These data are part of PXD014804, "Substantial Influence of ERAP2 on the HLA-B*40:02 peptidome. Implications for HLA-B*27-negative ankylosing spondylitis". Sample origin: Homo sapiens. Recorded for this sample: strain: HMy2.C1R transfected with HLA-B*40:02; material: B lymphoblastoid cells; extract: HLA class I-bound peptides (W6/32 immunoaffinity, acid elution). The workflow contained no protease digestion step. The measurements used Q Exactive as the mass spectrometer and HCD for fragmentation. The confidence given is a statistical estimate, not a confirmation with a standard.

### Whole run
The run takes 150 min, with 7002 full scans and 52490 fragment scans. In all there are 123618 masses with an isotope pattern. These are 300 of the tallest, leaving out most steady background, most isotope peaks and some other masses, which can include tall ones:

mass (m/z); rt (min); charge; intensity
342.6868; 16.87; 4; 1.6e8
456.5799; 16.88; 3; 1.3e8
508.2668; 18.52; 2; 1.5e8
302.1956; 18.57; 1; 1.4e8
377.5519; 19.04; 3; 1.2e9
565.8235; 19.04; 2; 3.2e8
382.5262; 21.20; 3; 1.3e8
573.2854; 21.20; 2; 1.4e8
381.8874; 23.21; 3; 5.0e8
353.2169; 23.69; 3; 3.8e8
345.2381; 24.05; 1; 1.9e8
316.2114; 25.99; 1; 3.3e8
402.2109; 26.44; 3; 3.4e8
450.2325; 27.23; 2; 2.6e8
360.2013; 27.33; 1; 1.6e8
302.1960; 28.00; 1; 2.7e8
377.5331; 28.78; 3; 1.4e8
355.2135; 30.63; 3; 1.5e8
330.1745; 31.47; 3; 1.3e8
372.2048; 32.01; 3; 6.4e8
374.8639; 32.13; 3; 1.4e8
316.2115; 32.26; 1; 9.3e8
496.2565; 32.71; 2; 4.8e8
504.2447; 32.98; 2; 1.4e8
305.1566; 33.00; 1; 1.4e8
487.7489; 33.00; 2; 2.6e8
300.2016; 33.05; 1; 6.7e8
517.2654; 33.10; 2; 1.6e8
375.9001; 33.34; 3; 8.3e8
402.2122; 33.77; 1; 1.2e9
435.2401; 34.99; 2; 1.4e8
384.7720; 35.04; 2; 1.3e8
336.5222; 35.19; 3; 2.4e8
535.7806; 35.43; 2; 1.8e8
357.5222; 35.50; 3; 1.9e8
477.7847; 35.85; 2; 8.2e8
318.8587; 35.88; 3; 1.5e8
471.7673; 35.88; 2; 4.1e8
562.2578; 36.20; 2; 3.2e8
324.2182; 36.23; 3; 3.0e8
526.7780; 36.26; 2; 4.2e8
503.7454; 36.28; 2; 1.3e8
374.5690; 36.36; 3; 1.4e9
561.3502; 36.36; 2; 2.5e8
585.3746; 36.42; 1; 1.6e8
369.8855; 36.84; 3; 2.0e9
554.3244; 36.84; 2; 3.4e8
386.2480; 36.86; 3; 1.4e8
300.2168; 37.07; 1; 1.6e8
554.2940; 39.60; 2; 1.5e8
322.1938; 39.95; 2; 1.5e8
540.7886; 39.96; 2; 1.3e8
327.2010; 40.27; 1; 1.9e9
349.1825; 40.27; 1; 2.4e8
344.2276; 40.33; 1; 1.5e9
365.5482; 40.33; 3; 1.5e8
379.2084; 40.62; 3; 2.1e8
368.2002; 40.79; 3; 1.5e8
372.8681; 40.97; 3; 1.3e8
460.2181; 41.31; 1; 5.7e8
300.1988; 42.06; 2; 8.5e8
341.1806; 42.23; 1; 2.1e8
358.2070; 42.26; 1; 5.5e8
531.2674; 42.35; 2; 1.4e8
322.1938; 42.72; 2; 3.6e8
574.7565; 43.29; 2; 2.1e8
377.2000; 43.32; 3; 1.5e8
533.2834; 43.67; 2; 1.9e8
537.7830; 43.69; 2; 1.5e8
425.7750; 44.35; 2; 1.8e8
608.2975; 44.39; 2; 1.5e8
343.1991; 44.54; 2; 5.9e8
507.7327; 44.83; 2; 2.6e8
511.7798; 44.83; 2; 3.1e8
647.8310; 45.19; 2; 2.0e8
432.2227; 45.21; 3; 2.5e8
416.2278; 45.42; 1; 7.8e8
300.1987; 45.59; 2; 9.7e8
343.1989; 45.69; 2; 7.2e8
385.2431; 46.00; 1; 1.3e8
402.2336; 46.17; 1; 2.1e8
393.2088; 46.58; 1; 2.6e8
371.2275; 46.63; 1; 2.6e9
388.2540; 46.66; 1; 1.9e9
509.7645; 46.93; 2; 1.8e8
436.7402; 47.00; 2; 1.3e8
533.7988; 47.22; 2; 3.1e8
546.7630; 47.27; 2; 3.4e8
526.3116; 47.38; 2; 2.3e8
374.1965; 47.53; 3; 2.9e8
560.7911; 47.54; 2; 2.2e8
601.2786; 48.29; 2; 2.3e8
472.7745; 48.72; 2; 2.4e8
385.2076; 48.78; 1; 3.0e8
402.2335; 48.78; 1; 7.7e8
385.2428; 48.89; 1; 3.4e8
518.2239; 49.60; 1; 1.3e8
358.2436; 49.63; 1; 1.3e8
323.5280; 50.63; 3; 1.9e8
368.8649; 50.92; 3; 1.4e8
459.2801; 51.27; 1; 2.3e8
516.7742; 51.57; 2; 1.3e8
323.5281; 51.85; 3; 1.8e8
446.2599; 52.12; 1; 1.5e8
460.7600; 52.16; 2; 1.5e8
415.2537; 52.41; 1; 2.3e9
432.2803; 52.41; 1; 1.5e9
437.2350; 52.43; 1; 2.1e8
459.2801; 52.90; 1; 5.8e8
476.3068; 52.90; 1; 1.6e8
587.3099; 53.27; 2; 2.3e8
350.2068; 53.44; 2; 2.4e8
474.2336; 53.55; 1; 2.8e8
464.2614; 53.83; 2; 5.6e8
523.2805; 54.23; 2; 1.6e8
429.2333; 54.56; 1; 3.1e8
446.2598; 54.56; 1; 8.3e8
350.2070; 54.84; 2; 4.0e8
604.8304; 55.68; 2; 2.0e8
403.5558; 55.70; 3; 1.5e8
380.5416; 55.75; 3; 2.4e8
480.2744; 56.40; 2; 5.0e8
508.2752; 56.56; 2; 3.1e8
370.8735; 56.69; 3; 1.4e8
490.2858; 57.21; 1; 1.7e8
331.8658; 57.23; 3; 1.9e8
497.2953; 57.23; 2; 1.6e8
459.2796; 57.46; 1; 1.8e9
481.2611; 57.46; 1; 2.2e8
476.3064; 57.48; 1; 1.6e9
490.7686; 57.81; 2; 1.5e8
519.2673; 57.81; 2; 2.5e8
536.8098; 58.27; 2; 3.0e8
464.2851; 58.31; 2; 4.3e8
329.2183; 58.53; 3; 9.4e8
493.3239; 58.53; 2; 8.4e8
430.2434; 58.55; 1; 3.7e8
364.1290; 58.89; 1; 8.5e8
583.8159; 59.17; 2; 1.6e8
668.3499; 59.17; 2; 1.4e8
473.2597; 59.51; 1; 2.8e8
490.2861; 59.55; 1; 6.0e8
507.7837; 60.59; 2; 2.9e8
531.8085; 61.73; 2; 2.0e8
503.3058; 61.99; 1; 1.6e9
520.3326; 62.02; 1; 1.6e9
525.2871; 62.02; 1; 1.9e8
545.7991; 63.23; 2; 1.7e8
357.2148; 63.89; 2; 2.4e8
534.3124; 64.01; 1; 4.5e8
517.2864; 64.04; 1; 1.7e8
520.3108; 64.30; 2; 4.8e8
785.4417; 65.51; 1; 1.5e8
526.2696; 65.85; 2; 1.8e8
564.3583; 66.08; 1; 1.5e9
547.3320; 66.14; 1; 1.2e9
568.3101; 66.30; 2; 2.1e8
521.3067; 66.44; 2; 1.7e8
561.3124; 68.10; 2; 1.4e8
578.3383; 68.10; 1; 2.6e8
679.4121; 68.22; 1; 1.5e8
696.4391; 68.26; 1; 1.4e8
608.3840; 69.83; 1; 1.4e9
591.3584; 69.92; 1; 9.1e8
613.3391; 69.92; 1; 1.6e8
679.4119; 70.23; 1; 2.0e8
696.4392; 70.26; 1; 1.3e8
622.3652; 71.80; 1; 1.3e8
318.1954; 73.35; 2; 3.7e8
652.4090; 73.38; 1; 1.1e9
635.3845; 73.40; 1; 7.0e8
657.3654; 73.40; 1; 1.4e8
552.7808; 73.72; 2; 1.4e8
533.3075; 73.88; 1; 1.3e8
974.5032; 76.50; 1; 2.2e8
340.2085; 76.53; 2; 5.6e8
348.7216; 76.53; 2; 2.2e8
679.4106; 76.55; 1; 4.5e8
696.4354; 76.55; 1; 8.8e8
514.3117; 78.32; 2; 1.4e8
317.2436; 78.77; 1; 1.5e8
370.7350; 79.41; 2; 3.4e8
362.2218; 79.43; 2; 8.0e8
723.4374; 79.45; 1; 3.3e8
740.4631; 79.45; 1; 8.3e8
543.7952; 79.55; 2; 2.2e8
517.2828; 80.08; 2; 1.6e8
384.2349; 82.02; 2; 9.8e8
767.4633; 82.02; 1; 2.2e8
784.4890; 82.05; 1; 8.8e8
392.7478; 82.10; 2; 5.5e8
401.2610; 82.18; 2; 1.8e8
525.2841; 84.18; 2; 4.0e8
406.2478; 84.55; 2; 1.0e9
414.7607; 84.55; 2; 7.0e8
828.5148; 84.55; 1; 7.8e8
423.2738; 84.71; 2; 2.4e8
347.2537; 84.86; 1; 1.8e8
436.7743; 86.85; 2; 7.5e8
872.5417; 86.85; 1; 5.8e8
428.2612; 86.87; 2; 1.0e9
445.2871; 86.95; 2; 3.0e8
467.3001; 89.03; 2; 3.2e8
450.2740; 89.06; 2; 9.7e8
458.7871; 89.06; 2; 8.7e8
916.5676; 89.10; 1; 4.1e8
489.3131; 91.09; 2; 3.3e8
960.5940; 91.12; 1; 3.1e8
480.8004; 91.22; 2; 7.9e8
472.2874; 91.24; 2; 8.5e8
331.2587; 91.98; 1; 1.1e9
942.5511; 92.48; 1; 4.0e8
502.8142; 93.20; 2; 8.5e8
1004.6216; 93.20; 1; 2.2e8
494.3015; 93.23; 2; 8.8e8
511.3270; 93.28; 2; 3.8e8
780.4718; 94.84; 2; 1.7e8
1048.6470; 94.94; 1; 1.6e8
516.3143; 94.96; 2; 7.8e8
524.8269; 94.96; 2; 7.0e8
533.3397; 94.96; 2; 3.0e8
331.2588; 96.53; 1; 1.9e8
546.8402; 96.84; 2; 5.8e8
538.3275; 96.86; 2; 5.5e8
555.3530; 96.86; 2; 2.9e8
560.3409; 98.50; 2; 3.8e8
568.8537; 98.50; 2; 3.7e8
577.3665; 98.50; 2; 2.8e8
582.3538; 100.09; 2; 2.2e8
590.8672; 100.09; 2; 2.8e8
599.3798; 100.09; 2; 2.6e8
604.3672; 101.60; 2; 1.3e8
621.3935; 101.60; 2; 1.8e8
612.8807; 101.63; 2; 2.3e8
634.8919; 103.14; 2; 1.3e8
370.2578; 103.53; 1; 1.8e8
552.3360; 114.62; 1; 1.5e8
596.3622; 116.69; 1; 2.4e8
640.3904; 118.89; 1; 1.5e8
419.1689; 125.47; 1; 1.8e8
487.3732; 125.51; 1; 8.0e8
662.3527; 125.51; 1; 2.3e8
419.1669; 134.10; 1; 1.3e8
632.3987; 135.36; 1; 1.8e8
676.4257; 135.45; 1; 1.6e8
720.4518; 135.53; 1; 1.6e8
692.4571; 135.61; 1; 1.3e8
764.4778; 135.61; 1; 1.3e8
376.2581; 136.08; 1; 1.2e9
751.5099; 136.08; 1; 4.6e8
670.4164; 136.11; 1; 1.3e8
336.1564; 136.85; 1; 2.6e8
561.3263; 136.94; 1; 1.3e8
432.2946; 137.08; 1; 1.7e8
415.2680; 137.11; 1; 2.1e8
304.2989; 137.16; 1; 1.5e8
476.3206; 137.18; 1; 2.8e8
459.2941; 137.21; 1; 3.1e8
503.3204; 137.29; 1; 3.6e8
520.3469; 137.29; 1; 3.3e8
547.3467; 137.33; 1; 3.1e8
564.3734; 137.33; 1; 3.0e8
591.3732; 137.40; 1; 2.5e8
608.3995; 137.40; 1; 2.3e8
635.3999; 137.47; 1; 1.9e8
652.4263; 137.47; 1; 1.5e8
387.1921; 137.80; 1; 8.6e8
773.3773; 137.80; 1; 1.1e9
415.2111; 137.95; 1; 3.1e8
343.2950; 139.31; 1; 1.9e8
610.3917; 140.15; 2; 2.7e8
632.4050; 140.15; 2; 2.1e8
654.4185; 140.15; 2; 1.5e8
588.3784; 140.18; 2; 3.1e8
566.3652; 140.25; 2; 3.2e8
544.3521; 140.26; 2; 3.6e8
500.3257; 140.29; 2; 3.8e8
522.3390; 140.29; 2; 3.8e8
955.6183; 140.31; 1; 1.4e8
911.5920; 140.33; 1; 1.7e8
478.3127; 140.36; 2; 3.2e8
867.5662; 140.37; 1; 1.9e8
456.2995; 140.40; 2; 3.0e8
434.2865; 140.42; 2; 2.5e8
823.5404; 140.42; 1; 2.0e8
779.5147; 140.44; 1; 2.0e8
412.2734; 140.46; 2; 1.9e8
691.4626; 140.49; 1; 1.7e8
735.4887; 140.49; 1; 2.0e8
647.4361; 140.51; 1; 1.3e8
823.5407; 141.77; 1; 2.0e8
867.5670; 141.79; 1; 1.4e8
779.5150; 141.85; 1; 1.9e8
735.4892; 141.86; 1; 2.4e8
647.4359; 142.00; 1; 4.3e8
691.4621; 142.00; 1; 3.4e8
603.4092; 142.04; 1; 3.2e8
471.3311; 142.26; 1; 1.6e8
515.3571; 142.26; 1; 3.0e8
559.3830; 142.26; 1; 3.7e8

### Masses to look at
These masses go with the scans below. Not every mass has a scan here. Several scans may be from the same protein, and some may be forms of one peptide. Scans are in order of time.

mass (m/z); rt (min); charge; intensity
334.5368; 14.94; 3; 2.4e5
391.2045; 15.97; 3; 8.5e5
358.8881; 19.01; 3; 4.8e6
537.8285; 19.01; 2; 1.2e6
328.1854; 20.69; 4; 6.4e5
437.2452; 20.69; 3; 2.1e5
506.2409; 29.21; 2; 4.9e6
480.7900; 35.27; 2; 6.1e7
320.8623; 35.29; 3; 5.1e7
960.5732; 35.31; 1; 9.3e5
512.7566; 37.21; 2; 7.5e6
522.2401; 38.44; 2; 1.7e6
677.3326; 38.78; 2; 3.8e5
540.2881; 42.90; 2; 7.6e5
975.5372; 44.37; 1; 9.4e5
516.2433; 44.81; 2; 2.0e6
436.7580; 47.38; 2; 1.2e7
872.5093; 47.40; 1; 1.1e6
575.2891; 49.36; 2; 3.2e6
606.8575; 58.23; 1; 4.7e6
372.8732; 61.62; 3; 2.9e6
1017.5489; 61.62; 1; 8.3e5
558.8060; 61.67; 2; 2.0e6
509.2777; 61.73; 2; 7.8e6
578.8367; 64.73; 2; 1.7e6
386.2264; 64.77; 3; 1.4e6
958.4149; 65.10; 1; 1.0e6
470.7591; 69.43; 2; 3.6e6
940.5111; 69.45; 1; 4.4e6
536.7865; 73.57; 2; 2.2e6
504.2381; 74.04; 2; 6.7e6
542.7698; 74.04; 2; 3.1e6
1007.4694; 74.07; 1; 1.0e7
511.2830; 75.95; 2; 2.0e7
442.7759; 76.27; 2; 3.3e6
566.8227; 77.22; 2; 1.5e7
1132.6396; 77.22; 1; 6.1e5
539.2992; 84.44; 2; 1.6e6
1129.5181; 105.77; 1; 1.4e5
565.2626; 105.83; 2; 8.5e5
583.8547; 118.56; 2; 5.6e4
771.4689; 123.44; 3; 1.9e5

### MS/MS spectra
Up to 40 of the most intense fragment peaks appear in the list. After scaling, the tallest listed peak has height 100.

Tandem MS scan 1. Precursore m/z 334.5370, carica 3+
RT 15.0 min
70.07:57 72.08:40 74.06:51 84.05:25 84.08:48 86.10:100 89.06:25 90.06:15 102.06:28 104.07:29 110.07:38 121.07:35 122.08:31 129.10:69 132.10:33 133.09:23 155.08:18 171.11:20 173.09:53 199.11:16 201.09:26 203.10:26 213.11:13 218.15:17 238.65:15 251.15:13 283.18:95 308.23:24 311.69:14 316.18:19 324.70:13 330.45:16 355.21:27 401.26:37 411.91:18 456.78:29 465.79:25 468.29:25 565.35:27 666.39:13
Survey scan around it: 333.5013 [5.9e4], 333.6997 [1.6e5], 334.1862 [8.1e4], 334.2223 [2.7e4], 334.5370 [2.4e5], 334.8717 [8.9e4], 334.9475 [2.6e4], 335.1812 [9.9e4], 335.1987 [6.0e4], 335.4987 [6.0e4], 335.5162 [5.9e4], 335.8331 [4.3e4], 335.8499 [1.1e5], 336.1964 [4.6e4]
Annotation:
72.08,imm(V)
84.05,imm(E-H2O)
84.08,imm(K-NH3)
86.10,imm(L/I)
102.06,imm(E)
132.10,y1+
173.09,a2+
201.09,b2+
308.23,y5++
401.26,y7++
456.78,y8-H2O++
465.79,y8++
Proposed peptide: AEADKKKVL (95%)
Protein: Centrosomal protein of 152 kDa (CEP152, O94986)

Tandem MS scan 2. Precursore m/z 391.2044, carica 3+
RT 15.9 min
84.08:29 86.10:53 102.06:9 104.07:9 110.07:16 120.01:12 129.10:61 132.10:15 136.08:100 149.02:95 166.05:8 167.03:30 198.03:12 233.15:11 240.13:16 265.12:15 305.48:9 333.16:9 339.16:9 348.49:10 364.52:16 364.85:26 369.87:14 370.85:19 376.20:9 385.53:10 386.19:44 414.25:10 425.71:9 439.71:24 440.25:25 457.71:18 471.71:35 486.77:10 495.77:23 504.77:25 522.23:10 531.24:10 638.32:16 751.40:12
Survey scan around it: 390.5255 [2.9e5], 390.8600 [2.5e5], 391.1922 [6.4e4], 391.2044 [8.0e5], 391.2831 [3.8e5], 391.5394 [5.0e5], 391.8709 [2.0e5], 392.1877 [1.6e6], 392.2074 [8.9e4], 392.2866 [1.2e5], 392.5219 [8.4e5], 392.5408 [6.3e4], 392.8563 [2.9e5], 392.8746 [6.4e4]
Annotation:
84.08,imm(K-NH3)
86.10,imm(L/I)
102.06,imm(E)
136.08,imm(Y)
166.05,y1+
265.12,a2+
369.87,parent-CH4SO+++
385.53,parent-NH3+++
440.25,y7++
495.77,y8-H2O++
504.77,y8++
638.32,y5+
751.40,y6+
Proposed peptide: YEKISEKKM(ox) (99%)
Protein: Casein kinase I isoform alpha (CSNK1A1, P48729) (or a close relative)

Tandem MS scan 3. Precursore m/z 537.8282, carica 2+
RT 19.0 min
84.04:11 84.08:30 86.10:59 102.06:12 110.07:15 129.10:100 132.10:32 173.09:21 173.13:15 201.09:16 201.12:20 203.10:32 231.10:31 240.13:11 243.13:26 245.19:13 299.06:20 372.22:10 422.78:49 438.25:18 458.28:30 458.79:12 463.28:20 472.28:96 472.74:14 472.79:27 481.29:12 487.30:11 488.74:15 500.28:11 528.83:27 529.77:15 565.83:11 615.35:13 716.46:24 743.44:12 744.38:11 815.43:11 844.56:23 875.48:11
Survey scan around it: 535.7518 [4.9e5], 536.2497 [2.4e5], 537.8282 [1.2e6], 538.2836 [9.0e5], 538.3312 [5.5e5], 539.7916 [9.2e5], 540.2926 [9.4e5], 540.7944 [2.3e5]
Annotation:
84.04,imm(E-H2O)
84.08,imm(K-NH3)
86.10,imm(L/I)
102.06,imm(E)
132.10,y1+
173.13,int(SI-CO)
201.12,int(SI)
203.10,a2+
231.10,b2+
245.19,y2+
372.22,b6++
422.78,y7++
463.28,b8-H2O++
472.28,b8++
528.83,parent-H2O++
615.35,b5+
716.46,y6+
743.44,b6+
844.56,y7+
Proposed peptide: TEKKQKSIL (99%)
Protein: Proteasome subunit alpha type-2 (PSMA2, P25787)

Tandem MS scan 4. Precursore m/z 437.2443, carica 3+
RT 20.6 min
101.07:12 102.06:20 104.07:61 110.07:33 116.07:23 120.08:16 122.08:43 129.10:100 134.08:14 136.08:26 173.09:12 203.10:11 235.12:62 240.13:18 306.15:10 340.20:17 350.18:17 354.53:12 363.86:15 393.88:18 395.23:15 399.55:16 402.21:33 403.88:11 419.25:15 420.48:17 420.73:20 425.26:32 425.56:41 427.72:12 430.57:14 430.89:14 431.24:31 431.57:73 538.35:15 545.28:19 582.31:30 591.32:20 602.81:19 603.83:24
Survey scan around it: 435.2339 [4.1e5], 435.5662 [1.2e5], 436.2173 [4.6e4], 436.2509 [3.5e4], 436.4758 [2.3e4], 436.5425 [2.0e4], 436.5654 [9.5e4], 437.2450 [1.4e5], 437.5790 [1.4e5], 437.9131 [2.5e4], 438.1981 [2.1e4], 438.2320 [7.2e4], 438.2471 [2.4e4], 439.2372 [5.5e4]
Annotation:
101.07,imm(Q)
102.06,imm(E)
110.07,imm(H)
240.13,b2-H2O+
425.26,y3+
431.24,parent-H2O+++
431.57,parent-NH3+++
538.35,y4+
582.31,y9-H2O++
591.32,y9++
Proposed peptide: KEKQEEIHRI (90%)
Protein: Centrosomal protein of 152 kDa (CEP152, O94986)

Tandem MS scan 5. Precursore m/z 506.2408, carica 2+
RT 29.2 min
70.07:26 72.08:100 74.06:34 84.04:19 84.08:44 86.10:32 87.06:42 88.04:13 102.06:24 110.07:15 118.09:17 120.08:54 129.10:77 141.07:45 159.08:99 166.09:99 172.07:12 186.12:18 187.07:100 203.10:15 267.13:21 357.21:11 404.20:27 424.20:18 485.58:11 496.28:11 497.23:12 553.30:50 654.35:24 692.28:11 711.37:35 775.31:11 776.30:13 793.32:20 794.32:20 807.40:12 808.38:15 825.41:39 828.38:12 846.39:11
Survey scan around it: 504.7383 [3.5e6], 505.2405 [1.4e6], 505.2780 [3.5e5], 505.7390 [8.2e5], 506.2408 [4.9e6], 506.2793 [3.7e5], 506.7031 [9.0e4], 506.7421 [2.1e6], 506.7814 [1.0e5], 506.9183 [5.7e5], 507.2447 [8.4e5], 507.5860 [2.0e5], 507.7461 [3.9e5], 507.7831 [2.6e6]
Annotation:
74.06,imm(T)
84.04,imm(E-H2O)
84.08,imm(K-NH3)
87.06,imm(N)
102.06,imm(E)
120.08,imm(F)
159.08,a2+
166.09,y1+
172.07,int(NG)
186.12,int(GK)
187.07,b2+
203.10,int(TT)
267.13,y2+
404.20,y8-H2O++
496.28,y4+
497.23,parent-H2O++
553.30,y5+
654.35,y6+
711.37,y7+
807.40,y8-H2O+
808.38,y8-NH3+
825.41,y8+
828.38,b9-H2O+
846.39,b9+
Proposed peptide: GENGTGKTTF (99%)
Protein: ATP-binding cassette sub-family E member 1 (ABCE1, P61221)

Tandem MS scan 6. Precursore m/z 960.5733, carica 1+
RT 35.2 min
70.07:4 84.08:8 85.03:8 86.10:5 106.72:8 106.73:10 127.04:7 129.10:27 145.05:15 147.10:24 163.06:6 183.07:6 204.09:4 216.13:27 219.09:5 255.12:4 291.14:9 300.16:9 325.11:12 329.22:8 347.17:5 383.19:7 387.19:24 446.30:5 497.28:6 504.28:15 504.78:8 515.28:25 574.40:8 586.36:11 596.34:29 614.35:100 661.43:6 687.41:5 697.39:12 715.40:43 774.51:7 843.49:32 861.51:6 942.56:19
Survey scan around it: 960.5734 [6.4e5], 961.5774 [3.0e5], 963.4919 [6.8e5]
Annotation:
84.08,imm(K-NH3)
86.10,imm(L/I)
216.13,int(SK)
300.16,b3+
329.22,y3-H2O+
387.19,b4+
446.30,y4+
497.28,b5-H2O+
515.28,b5+
574.40,y5+
586.36,a6+
596.34,b6-H2O+
614.35,b6+
661.43,y6+
687.41,a7+
697.39,b7-H2O+
715.40,b7+
774.51,y7+
843.49,b8+
942.56,parent-H2O+
Proposed peptide: GELSKVTKV (99%)
Protein: NADH dehydrogenase [ubiquinone] 1 alpha subcomplex subunit 8 (NDUFA8, P51970)

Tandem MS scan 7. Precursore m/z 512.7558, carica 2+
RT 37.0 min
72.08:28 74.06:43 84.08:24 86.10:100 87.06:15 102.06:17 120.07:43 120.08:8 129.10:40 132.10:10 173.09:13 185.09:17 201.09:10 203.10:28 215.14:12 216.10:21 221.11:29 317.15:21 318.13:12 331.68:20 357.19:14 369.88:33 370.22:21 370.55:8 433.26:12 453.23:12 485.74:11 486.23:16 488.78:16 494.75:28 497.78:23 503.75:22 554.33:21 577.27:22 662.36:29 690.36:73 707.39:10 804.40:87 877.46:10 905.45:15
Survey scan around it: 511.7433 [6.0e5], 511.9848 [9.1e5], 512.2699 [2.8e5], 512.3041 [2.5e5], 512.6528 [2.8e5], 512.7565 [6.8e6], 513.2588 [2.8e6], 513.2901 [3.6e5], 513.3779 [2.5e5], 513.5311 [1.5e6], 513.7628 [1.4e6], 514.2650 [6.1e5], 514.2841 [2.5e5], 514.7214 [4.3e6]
Annotation:
74.06,imm(T)
86.10,imm(L/I)
87.06,imm(N)
102.06,y1-H2O+
120.07,y1+
173.09,a2+
201.09,b2+
203.10,y2-H2O+
216.10,int(NT)
221.11,y2+
317.15,y3-H2O+
318.13,y3-NH3+
357.19,b3+
453.23,b8++
503.75,parent-H2O++
577.27,b5+
662.36,a6+
690.36,b6+
804.40,b7+
877.46,a8+
905.45,b8+
Proposed peptide: AERYGINTT (99%)
Protein: Transgelin-2 (TAGLN2, P37802)

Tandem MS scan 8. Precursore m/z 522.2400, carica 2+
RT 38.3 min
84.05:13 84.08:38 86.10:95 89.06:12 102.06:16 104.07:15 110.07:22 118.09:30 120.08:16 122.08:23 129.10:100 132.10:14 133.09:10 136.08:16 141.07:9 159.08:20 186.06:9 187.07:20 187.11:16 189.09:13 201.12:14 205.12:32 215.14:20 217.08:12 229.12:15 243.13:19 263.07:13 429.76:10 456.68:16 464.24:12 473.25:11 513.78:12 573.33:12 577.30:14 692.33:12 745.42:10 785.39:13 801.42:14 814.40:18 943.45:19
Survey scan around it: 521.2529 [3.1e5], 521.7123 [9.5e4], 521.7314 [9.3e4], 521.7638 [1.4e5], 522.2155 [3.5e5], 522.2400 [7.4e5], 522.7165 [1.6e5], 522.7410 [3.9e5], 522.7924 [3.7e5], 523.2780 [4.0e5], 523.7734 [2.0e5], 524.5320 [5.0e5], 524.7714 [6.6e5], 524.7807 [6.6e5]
Annotation:
84.05,imm(E-H2O)
84.08,imm(K-NH3)
102.06,imm(E)
118.09,y1+
136.08,imm(Y)
159.08,a2+
187.07,b2+
187.11,y2-H2O+
205.12,y2+
577.30,b5+
692.33,b6+
Proposed peptide: GEKYVDM(ox)SV (99%)
Protein: ATP synthase peripheral stalk subunit OSCP, mitochondrial (ATP5PO, P48047)

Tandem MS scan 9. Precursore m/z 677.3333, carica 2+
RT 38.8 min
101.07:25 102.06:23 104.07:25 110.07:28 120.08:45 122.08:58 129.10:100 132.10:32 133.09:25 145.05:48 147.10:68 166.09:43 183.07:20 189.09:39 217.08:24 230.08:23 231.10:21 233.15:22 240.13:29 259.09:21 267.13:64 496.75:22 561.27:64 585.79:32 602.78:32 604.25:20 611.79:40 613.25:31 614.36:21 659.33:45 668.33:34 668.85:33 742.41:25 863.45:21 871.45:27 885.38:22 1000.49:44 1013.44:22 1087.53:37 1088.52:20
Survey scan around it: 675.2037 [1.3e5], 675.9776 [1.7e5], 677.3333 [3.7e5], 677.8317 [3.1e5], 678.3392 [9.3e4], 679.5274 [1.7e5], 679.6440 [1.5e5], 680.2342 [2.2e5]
Annotation:
101.07,imm(Q)
102.06,imm(E)
120.08,imm(F)
166.09,y1+
240.13,b2-H2O+
267.13,y2+
585.79,b10-H2O++
614.36,b5+
668.33,parent-H2O++
742.41,b6+
871.45,b7+
1000.49,b8+
1087.53,b9+
Proposed peptide: KEKDIQEESTF (99%)
Protein: Leucine-rich PPR motif-containing protein, mitochondrial (LRPPRC, P42704)

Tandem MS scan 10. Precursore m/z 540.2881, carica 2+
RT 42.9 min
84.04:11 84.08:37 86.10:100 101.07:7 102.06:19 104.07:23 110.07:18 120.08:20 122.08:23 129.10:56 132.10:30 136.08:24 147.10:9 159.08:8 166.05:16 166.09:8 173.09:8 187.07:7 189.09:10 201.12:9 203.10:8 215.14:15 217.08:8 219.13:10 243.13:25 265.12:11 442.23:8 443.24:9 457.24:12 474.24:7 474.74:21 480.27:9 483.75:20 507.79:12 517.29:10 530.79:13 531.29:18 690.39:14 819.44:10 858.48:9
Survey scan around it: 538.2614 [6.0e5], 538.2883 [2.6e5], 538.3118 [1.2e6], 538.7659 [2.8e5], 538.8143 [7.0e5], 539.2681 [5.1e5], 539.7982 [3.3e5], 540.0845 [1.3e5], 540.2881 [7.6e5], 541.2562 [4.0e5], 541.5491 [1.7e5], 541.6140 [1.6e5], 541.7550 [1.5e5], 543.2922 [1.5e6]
Annotation:
84.04,imm(E-H2O)
84.08,imm(K-NH3)
86.10,imm(L/I)
102.06,imm(E)
132.10,y1+
136.08,imm(Y)
243.13,y2-H2O+
265.12,a2+
474.74,b7++
531.29,parent-H2O++
690.39,b5+
819.44,b6+
Proposed peptide: YERLKEEL (65%) or none of these (35%)
Protein: Rab-3A-interacting protein (RAB3IP, Q96QF0), if the peptide is right

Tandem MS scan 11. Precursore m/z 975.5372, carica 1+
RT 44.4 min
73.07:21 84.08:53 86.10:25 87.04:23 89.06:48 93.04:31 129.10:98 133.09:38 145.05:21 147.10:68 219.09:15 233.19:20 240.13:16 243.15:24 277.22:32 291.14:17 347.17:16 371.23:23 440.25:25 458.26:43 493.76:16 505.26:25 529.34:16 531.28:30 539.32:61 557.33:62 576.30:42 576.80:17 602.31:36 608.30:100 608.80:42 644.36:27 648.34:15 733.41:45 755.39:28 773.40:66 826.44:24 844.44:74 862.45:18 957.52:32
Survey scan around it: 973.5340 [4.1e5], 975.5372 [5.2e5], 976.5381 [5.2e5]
Annotation:
84.08,imm(K-NH3)
86.10,imm(L/I)
371.23,b3+
440.25,b4-H2O+
458.26,b4+
539.32,b5-H2O+
557.33,b5+
644.36,b6+
733.41,y7+
755.39,b7-H2O+
773.40,b7+
826.44,b8-H2O+
844.44,b8+
862.45,y8+
957.52,parent-H2O+
Proposed peptide: IEKSVSEAL (99%)
Protein: LIX1-like protein (LIX1L, Q8IVB5)

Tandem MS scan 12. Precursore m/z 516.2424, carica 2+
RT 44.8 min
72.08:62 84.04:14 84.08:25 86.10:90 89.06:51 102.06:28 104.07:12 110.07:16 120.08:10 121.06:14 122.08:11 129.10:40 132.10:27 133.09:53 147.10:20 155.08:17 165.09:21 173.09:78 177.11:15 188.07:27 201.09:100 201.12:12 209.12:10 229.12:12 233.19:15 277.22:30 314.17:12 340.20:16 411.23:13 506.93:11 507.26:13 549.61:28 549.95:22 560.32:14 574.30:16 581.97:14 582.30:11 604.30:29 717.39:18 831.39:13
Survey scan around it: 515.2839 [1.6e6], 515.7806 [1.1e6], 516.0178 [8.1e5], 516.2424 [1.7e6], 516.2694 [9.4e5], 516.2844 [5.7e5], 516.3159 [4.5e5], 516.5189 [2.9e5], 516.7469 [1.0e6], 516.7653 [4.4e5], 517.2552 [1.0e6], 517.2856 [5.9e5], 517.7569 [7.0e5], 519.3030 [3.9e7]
Annotation:
84.04,imm(E-H2O)
86.10,imm(L/I)
102.06,imm(E)
110.07,imm(H)
132.10,y1+
173.09,a2+
201.09,b2+
340.20,y3+
411.23,y4+
574.30,y5+
Proposed peptide: AEEQYAHAL (99%)
Protein: Dynein regulatory complex subunit 2 (CCDC65, Q8IXS2)

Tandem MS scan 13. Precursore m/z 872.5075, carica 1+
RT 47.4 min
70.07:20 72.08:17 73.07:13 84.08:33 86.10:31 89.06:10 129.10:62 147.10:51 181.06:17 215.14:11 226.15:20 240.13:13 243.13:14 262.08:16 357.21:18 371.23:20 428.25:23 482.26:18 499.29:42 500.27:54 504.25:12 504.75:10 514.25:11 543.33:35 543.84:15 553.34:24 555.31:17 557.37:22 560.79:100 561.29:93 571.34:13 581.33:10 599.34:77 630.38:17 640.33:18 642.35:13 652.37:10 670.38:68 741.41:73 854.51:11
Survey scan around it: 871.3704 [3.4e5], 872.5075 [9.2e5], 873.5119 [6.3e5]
Annotation:
72.08,imm(V)
84.08,imm(K-NH3)
86.10,imm(L/I)
215.14,a2+
243.13,b2+
357.21,int(KEV)
371.23,b3+
428.25,int(KEVA)
482.26,b4-H2O+
500.27,b4+
571.34,a5+
581.33,b5-H2O+
599.34,b5+
630.38,y6+
652.37,b6-H2O+
670.38,b6+
741.41,b7+
Proposed peptide: LEKEVAAL (99%)
Protein: X-ray repair cross-complementing protein 6 (XRCC6, P12956)

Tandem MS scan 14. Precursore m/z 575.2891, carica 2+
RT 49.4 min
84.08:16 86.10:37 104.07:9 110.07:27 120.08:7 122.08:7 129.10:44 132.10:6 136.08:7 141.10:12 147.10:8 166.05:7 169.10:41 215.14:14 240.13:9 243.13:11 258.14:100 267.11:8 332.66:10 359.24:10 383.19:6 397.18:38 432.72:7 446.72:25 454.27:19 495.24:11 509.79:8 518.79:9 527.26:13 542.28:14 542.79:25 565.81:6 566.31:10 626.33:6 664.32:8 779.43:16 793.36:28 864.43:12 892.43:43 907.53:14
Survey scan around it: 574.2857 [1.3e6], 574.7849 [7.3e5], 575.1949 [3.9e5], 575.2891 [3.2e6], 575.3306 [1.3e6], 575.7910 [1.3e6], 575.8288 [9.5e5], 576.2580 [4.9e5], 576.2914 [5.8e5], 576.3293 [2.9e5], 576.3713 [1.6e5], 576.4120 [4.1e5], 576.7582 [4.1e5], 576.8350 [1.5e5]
Annotation:
86.10,imm(L/I)
110.07,imm(H)
120.08,imm(F)
141.10,int(PA-CO)
169.10,int(PA)
240.13,y3-H2O+
258.14,y3+
267.11,b2+
332.66,b5++
397.18,b6++
446.72,b7++
495.24,b8++
527.26,b4+
664.32,b5+
793.36,b6+
864.43,a7+
892.43,b7+
Proposed peptide: HEFLHEVPAA (99%)
Protein: Vacuolar protein sorting-associated protein 16 homolog (VPS16, Q9H269)

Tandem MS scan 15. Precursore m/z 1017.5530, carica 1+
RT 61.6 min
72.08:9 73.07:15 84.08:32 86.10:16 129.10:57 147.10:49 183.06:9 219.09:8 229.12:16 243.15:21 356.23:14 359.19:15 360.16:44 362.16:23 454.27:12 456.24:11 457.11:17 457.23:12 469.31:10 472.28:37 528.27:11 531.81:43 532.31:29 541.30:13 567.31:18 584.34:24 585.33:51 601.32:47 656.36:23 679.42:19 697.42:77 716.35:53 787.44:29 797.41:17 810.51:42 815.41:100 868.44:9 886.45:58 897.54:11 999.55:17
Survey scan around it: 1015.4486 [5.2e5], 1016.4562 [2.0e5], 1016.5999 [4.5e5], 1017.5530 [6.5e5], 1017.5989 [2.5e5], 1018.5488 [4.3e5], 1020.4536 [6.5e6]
Annotation:
72.08,imm(V)
84.08,imm(K-NH3)
86.10,imm(L/I)
359.19,b3+
454.27,b4-H2O+
457.23,int(LEDV)
472.28,b4+
528.27,y5-H2O+
601.32,b5+
716.35,b6+
797.41,b7-H2O+
815.41,b7+
868.44,b8-H2O+
886.45,b8+
Proposed peptide: TEKLEDVAL (90%)
Protein: Leucine-rich PPR motif-containing protein, mitochondrial (LRPPRC, P42704)

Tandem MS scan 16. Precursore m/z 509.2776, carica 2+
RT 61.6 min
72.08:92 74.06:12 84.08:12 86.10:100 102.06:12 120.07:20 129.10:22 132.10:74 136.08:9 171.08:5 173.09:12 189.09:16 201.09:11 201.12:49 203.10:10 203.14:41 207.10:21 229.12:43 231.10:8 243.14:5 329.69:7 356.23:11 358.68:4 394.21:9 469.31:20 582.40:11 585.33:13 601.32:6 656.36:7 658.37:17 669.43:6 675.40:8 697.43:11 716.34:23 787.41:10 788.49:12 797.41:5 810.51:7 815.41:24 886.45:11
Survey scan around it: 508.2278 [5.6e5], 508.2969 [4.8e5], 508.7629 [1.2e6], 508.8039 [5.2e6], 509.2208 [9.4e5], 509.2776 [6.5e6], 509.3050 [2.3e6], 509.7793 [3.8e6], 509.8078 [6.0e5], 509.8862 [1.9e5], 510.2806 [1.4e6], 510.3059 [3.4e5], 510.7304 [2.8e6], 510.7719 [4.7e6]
Same neutral mass as scan 15, in a different charge state and at about the same time. Recurring here: scan 15's b5+, b6+, b7+ and b8+.
Annotation:
72.08,imm(V)
74.06,a1+
84.08,imm(K-NH3)
86.10,imm(L/I)
102.06,imm(E)
132.10,y1+
203.10,a2+
203.14,y2+
231.10,b2+
358.68,b6++
601.32,b5+
716.34,b6+
797.41,b7-H2O+
815.41,b7+
886.45,b8+
Proposed peptide: TEKLEDVAL (99%)
Protein: Leucine-rich PPR motif-containing protein, mitochondrial (LRPPRC, P42704)
Likely interfering peptide: VEINKIIST [z=2] - y1+ 120.07, y2+ 207.10, b2+ 229.12, y6+ 675.40, b6+ 697.43, y7+ 788.49, b7+ 810.51

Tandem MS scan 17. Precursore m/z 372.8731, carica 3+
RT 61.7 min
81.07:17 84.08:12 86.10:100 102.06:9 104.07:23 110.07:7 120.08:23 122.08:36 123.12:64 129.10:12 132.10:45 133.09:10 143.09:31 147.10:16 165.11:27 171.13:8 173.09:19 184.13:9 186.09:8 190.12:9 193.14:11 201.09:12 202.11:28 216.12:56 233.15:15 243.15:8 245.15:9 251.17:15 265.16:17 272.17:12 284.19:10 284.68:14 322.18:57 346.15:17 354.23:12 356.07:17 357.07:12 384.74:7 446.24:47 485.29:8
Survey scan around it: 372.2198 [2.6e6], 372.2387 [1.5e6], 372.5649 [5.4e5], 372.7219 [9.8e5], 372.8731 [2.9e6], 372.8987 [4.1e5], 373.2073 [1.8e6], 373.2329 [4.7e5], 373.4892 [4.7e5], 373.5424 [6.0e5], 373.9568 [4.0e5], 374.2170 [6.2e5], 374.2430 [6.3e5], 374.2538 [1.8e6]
Annotation:
84.08,imm(K-NH3)
86.10,imm(L/I)
102.06,imm(E)
110.07,imm(H)
120.08,imm(F)
132.10,y1+
173.09,a2+
201.09,b2+
233.15,y2+
Proposed peptide: AETHIKGFTL (90%)
Protein: Leucine-rich PPR motif-containing protein, mitochondrial (LRPPRC, P42704)

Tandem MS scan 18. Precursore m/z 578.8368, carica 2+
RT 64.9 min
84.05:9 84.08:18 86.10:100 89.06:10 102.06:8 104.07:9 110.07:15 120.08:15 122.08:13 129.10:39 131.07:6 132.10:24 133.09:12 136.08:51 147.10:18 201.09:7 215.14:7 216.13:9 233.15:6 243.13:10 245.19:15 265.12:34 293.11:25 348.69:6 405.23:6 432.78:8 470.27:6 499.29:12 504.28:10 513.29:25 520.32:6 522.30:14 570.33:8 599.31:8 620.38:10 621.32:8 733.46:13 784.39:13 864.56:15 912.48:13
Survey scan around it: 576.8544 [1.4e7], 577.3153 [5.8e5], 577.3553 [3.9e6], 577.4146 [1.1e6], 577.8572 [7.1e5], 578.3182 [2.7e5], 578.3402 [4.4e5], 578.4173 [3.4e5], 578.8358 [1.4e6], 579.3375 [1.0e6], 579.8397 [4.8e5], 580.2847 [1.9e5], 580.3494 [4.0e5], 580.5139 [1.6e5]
Annotation:
84.05,imm(E-H2O)
84.08,imm(K-NH3)
86.10,imm(L/I)
102.06,imm(E)
132.10,y1+
136.08,imm(Y)
216.13,int(SK)
245.19,y2+
265.12,a2+
293.11,b2+
432.78,y7++
504.28,b8-H2O++
513.29,b8++
784.39,b6+
864.56,y7+
912.48,b7+
Proposed peptide: YESKLYKIL (99%)
Protein: Casein kinase I isoform alpha (CSNK1A1, P48729)

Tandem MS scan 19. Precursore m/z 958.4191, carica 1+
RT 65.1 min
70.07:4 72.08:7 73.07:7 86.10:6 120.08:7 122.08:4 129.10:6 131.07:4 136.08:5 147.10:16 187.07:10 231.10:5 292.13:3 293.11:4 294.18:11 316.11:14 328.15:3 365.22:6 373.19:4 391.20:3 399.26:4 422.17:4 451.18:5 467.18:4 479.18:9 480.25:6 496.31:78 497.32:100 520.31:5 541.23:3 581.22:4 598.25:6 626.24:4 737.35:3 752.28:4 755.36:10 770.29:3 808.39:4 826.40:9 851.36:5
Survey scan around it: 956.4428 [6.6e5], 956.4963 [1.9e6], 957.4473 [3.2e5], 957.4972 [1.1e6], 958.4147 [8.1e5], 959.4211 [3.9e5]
Annotation:
72.08,imm(V)
120.08,imm(F)
136.08,imm(Y)
187.07,b2+
316.11,b3+
451.18,a4+
479.18,b4+
480.25,y5+
598.25,a5+
626.24,b5+
752.28,b7-H2O+
851.36,b8-H2O+
Proposed peptide: GEEYFGSVA (99%)
Protein: B-cell linker protein (BLNK, Q8WV28)

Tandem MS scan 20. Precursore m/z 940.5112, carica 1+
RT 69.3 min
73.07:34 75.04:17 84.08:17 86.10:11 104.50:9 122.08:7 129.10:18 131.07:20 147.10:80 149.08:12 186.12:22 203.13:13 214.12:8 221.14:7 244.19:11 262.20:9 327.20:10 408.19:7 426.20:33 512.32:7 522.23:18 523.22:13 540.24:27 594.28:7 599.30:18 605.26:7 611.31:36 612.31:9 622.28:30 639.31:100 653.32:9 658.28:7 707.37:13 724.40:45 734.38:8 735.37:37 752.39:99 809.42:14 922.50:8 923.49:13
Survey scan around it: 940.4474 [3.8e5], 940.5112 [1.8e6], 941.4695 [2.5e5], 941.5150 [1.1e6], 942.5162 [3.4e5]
Annotation:
84.08,imm(K-NH3)
86.10,imm(L/I)
186.12,int(GK)
214.12,int(NV)
327.20,int(NVI)
408.19,b4-H2O+
426.20,b4+
522.23,b5-H2O+
523.22,b5-NH3+
540.24,b5+
611.31,a6+
622.28,b6-NH3+
639.31,b6+
724.40,a7+
734.38,b7-H2O+
735.37,b7-NH3+
752.39,b7+
809.42,b8+
922.50,parent-H2O+
923.49,parent-NH3+
Proposed peptide: (pyro)-QEGKNVIGL (99%)
Protein: Transgelin-2 (TAGLN2, P37802)

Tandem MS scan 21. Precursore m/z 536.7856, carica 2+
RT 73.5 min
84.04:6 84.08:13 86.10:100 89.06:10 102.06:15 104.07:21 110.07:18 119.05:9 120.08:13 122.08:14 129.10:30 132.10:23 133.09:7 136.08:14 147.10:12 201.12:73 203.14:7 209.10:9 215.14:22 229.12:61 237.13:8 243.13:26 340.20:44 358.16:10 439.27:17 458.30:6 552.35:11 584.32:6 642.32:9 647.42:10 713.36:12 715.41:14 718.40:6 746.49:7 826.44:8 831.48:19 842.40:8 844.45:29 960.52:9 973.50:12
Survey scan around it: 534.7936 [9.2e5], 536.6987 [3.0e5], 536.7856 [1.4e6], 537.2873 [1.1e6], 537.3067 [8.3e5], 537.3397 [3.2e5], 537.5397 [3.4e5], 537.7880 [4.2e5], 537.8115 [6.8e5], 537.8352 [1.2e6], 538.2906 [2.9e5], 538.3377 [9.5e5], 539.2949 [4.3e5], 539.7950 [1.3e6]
Annotation:
84.04,imm(E-H2O)
86.10,imm(L/I)
102.06,imm(E)
110.07,imm(H)
132.10,y1+
136.08,imm(Y)
201.12,a2+
203.14,y2+
209.10,int(HA)
229.12,b2+
237.13,int(VH)
340.20,y3+
358.16,b3+
439.27,y4+
552.35,y5+
715.41,y6+
826.44,y7-H2O+
844.45,y7+
973.50,y8+
Proposed peptide: VEEYLVHAL (99%)
Protein: Mitogen-activated protein kinase kinase kinase 14 (MAP3K14, Q99558)

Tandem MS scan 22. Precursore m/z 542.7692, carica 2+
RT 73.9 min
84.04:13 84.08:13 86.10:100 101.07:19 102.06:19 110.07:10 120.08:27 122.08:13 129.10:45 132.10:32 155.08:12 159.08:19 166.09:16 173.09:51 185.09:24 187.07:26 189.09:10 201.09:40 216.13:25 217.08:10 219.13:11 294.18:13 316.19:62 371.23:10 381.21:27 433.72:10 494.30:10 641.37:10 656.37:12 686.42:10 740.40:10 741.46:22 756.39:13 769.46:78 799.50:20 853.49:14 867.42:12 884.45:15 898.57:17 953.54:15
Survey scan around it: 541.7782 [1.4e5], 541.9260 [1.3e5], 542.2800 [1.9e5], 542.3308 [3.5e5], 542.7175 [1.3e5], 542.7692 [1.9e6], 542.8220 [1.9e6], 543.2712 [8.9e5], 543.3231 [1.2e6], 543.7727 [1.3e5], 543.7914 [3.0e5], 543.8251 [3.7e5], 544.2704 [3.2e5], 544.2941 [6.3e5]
Annotation:
84.04,imm(E-H2O)
84.08,imm(K-NH3)
86.10,imm(L/I)
101.07,imm(Q)
102.06,imm(E)
120.08,imm(F)
166.09,y1+
173.09,a2+
201.09,b2+
294.18,y2+
381.21,y3+
494.30,y4+
641.37,y5+
756.39,y6+
867.42,y7-NH3+
884.45,y7+
Proposed peptide: AEQDFISKF (99%)
Protein: Exocyst complex component 1 (EXOC1, Q9NV70)
Likely interfering peptide: GEVIRTLPSL [z=2] - y1+ 132.10, b2+ 187.07, y2+ 219.13, y3+ 316.19, b6+ 656.37, y6+ 686.42, b7+ 769.46, y7+ 799.50, y8+ 898.57, b9+ 953.54

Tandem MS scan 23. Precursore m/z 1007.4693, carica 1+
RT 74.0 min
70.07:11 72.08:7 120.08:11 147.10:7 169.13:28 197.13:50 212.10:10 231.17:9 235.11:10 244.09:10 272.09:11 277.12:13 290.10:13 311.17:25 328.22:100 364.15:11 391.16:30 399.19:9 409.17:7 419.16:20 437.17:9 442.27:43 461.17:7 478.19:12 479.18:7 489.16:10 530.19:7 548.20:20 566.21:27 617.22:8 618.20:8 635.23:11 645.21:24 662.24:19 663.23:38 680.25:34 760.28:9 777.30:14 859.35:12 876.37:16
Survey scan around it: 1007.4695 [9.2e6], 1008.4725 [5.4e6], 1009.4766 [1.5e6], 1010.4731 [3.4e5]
Annotation:
70.07,imm(P)
72.08,imm(V)
120.08,imm(F)
169.13,int(PV-CO)
197.13,int(PV)
212.10,int(NP)
231.17,y2+
235.11,int(SF)
244.09,int(EN)
277.12,int(FE)
290.10,b3+
311.17,int(NPV)
328.22,y3+
364.15,int(SFE)
391.16,int(FEN)
409.17,a4+
419.16,b4-H2O+
437.17,b4+
442.27,y4+
478.19,int(SFEN)
479.18,int(DSFE)
548.20,b5-H2O+
566.21,b5+
662.24,b6-H2O+
663.23,b6-NH3+
680.25,b6+
760.28,b7-NH3+
777.30,b7+
859.35,b8-NH3+
876.37,b8+
Proposed peptide: SDSFENPVL (99%)
Protein: X-ray repair cross-complementing protein 6 (XRCC6, P12956)

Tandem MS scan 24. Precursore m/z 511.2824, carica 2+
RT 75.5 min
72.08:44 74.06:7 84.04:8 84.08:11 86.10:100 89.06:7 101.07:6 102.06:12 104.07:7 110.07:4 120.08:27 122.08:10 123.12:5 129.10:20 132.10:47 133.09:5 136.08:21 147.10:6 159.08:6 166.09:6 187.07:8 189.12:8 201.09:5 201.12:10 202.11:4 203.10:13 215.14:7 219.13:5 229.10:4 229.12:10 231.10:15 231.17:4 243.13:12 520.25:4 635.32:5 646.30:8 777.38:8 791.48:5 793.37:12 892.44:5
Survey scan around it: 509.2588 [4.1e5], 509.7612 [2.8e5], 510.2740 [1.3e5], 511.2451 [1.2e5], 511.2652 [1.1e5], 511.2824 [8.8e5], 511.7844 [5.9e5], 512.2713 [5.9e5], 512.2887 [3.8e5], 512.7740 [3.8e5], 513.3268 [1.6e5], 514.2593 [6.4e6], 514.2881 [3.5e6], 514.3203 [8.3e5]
Annotation:
74.06,a1+
84.04,imm(E-H2O)
84.08,imm(K-NH3)
86.10,imm(L/I)
102.06,imm(E)
120.08,imm(F)
203.10,a2+
231.10,b2+
791.48,y7+
Proposed peptide: TELELFKAA (35%) or LSFKEGDLI (5%) or none of these (60%)
More than one sequence is compatible with the scan.
Protein: Kelch-like protein 9 (KLHL9, Q9P2J3), if the peptide is right

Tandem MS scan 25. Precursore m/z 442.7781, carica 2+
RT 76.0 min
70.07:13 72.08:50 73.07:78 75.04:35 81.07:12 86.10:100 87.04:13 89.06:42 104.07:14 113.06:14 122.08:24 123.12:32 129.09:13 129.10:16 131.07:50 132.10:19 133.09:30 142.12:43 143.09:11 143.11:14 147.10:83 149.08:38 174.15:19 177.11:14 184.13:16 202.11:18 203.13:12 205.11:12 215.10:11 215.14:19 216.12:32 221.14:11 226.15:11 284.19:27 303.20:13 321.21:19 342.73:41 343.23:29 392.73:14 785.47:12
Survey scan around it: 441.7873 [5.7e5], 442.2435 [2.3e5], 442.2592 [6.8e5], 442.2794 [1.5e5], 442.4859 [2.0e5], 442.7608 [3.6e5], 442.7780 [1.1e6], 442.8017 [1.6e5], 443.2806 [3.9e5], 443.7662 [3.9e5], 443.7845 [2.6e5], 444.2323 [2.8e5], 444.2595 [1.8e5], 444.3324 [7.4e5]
Annotation:
70.07,imm(P)
72.08,imm(V)
86.10,imm(L/I)
215.10,b2+
343.23,y3+
785.47,y7+
Proposed peptide: VDLTLPKV (85%) or none of these (15%)
Protein: X-ray repair cross-complementing protein 6 (XRCC6, P12956)

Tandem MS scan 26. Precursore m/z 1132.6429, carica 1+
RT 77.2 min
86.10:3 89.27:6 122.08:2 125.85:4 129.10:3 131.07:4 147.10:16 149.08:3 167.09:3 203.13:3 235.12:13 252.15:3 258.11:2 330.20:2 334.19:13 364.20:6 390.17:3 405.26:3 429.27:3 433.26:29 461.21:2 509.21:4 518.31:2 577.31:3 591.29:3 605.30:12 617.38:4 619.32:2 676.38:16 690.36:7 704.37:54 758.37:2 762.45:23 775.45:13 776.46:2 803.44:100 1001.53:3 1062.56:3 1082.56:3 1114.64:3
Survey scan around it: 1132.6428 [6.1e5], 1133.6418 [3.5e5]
Annotation:
86.10,imm(L/I)
235.12,int(PH)
258.11,b3+
330.20,y3+
334.19,int(PHV)
429.27,y4+
433.26,int(PHVV)
577.31,a6+
605.30,b6+
676.38,a7+
704.37,b7+
762.45,y7+
775.45,a8+
803.44,b8+
1001.53,b10+
Proposed peptide: GEALPHVVPTL (90%)
Protein: Dynein axonemal assembly factor 5 (DNAAF5, Q86Y56)

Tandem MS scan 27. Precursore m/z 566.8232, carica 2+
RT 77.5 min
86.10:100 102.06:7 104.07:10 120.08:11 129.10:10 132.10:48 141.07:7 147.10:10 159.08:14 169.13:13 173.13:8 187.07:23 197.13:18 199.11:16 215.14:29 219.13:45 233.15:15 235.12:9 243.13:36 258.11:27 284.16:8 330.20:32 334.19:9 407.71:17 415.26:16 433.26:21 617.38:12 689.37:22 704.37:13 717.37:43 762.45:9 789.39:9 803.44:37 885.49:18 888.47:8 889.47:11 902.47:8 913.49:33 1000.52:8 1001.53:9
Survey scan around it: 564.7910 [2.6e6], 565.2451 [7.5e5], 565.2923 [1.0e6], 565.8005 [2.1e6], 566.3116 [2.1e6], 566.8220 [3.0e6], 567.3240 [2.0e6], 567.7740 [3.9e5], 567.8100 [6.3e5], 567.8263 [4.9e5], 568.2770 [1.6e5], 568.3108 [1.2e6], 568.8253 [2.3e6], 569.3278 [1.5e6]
Same neutral mass as scan 26, in a different charge state and at about the same time. Recurring here: scan 26's b3+, b7+, b8+, b10+, y3+ and y7+.
Annotation:
86.10,imm(L/I)
102.06,imm(E)
132.10,y1+
159.08,a2+
169.13,int(VP-CO)
187.07,b2+
197.13,int(VP)
199.11,int(PT)
215.14,y2-H2O+
233.15,y2+
235.12,int(PH)
258.11,b3+
330.20,y3+
334.19,int(PHV)
433.26,int(PHVV)
704.37,b7+
762.45,y7+
803.44,b8+
1001.53,b10+
Proposed peptide: GEALPHVVPTL (99%)
Protein: Dynein axonemal assembly factor 5 (DNAAF5, Q86Y56)

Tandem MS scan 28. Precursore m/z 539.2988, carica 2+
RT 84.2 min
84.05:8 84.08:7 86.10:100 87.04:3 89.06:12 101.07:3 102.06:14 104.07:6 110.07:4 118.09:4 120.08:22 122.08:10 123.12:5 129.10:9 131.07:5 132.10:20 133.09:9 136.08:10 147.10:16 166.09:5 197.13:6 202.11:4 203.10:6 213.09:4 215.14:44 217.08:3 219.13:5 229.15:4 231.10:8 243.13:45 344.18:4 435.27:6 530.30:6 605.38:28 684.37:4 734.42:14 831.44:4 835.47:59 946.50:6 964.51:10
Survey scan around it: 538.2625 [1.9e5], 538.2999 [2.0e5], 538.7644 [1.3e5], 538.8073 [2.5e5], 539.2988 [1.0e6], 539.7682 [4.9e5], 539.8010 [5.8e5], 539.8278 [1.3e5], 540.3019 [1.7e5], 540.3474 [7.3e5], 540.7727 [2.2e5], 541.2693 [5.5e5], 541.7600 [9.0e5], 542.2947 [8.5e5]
Annotation:
84.05,imm(E-H2O)
86.10,imm(L/I)
102.06,imm(E)
120.08,imm(F)
132.10,y1+
203.10,int(ET-CO)
213.09,int(ET-H2O)
215.14,a2+
231.10,int(ET)
243.13,b2+
344.18,b3+
435.27,y3+
530.30,parent-H2O++
605.38,y5+
734.42,y6+
835.47,y7+
946.50,b8+
964.51,y8+
Proposed peptide: LETEGLRFL (99%)
Protein: Selenoprotein S (SELENOS, Q9BQE4)

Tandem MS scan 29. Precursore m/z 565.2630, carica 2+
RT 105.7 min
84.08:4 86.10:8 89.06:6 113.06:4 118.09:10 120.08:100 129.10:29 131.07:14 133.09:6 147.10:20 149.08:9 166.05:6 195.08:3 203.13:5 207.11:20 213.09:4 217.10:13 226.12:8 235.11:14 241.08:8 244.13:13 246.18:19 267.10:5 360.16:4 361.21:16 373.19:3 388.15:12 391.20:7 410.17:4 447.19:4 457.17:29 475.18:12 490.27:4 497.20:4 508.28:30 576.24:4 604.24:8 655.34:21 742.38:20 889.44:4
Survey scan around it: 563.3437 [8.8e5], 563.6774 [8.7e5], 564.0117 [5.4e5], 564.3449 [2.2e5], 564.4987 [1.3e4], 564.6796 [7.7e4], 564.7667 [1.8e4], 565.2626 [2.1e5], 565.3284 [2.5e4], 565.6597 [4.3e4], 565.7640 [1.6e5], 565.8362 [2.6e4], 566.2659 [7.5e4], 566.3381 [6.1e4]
Annotation:
84.08,imm(K-NH3)
118.09,y1+
120.08,imm(F)
207.11,int(FS-CO)
213.09,a2+
217.10,int(FS-H2O)
235.11,int(FS)
241.08,b2+
244.13,int(DK)
246.18,y2+
360.16,a3+
361.21,y3+
388.15,b3+
391.20,int(FDK)
410.17,int(FFD)
447.19,a4+
457.17,b4-H2O+
475.18,b4+
490.27,y4-H2O+
497.20,int(SFFD)
508.28,y4+
604.24,b5-H2O+
655.34,y5+
742.38,y6+
889.44,y7+
Proposed peptide: (pyro)-QEFSFFDKV (99%)
Protein: Paired amphipathic helix protein Sin3b (SIN3B, O75182)

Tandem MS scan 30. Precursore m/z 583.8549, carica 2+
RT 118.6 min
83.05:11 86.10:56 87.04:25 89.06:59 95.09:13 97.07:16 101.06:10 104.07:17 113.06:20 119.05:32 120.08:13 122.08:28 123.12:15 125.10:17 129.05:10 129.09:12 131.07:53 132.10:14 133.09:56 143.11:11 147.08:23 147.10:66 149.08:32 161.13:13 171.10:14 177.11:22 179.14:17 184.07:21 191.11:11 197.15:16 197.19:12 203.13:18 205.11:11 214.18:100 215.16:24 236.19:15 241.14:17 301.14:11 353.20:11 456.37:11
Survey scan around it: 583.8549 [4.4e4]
Annotation: none made
Proposed peptide: no confident match

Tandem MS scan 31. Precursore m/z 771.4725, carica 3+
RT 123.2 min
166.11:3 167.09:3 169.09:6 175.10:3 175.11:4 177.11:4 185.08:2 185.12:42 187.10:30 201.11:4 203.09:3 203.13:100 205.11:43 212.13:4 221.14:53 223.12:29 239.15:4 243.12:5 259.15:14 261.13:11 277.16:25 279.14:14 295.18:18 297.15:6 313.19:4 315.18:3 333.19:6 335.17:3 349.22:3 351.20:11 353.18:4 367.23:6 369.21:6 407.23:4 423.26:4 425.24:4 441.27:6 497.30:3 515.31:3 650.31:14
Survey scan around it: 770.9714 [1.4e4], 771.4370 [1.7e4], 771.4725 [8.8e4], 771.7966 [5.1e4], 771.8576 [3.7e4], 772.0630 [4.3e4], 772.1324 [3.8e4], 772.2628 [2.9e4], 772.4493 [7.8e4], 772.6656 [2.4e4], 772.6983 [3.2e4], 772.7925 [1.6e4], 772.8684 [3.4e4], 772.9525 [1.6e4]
Annotation: none made
Proposed peptide: no reliable match

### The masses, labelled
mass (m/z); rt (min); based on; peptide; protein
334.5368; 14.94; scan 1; AEADKKKVL; CEP152
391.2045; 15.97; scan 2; YEKISEKKM(ox); CSNK1A1 (or a close relative)
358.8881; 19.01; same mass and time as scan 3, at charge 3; TEKKQKSIL; PSMA2
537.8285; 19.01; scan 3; TEKKQKSIL; PSMA2
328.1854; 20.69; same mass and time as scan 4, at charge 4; KEKQEEIHRI; CEP152
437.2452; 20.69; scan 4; KEKQEEIHRI; CEP152
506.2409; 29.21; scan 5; GENGTGKTTF; ABCE1
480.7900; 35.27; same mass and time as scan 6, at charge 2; GELSKVTKV; NDUFA8
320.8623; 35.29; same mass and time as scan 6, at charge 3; GELSKVTKV; NDUFA8
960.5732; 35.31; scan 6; GELSKVTKV; NDUFA8
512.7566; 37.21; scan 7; AERYGINTT; TAGLN2
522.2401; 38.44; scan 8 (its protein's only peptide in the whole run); GEKYVDM(ox)SV; ATP5PO (rests on one peptide)
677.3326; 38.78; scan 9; KEKDIQEESTF; LRPPRC
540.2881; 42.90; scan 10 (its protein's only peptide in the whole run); YERLKEEL (uncertain); RAB3IP, if the peptide is right (rests on one peptide)
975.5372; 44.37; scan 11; IEKSVSEAL; LIX1L
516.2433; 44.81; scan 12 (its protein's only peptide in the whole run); AEEQYAHAL; CCDC65 (rests on one peptide)
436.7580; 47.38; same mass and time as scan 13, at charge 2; LEKEVAAL; XRCC6
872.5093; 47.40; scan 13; LEKEVAAL; XRCC6
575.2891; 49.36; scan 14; HEFLHEVPAA; VPS16
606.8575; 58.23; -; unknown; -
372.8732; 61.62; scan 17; AETHIKGFTL; LRPPRC
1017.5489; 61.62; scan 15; TEKLEDVAL; LRPPRC
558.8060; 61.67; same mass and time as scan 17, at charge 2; AETHIKGFTL; LRPPRC
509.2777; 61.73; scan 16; TEKLEDVAL; LRPPRC
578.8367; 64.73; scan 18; YESKLYKIL; CSNK1A1
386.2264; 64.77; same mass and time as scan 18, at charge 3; YESKLYKIL; CSNK1A1
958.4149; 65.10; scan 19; GEEYFGSVA; BLNK
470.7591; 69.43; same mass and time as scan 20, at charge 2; (pyro)-QEGKNVIGL; TAGLN2
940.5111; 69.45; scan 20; (pyro)-QEGKNVIGL; TAGLN2
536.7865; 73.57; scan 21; VEEYLVHAL; MAP3K14
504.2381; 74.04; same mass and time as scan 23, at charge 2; SDSFENPVL; XRCC6
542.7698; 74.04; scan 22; AEQDFISKF; EXOC1
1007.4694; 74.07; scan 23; SDSFENPVL; XRCC6
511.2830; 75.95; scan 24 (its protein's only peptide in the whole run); TELELFKAA (only a guess); KLHL9, if the peptide is right (rests on one peptide)
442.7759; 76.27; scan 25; VDLTLPKV; XRCC6
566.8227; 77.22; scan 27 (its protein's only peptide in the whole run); GEALPHVVPTL; DNAAF5 (rests on one peptide)
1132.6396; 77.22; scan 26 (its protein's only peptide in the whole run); GEALPHVVPTL; DNAAF5 (rests on one peptide)
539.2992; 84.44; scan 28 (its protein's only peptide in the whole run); LETEGLRFL; SELENOS (rests on one peptide)
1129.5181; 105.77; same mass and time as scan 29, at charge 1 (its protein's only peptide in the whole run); (pyro)-QEFSFFDKV; SIN3B (rests on one peptide)
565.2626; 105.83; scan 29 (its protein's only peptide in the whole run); (pyro)-QEFSFFDKV; SIN3B (rests on one peptide)
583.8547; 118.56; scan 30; unknown; -
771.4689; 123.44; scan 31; unknown; -

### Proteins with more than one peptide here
- Scans 1 and 4: 2 peptides of Centrosomal protein of 152 kDa (CEP152, O94986). These scans cover residues 962-971 and 1153-1161 of its 1710 residues.
- Scans 2 and 18: 2 peptides of Casein kinase I isoform alpha (CSNK1A1, P48729). These scans cover residues 59-67 and 233-241 of its 337 residues. 1 of the peptides could also come from a close relative.
- Scans 7 and 20: 2 peptides of Transgelin-2 (TAGLN2, P37802). These scans cover residues 100-108 and 168-176 of its 199 residues.
- Scans 9, 15, 16 and 17: 3 peptides of Leucine-rich PPR motif-containing protein, mitochondrial (LRPPRC, P42704). These scans cover residues 64-74, 347-355 and 1093-1102 of its 1394 residues.
- Scans 13, 23 and 25: 3 peptides of X-ray repair cross-complementing protein 6 (XRCC6, P12956). These scans cover residues 390-397, 475-483 and 504-511 of its 609 residues.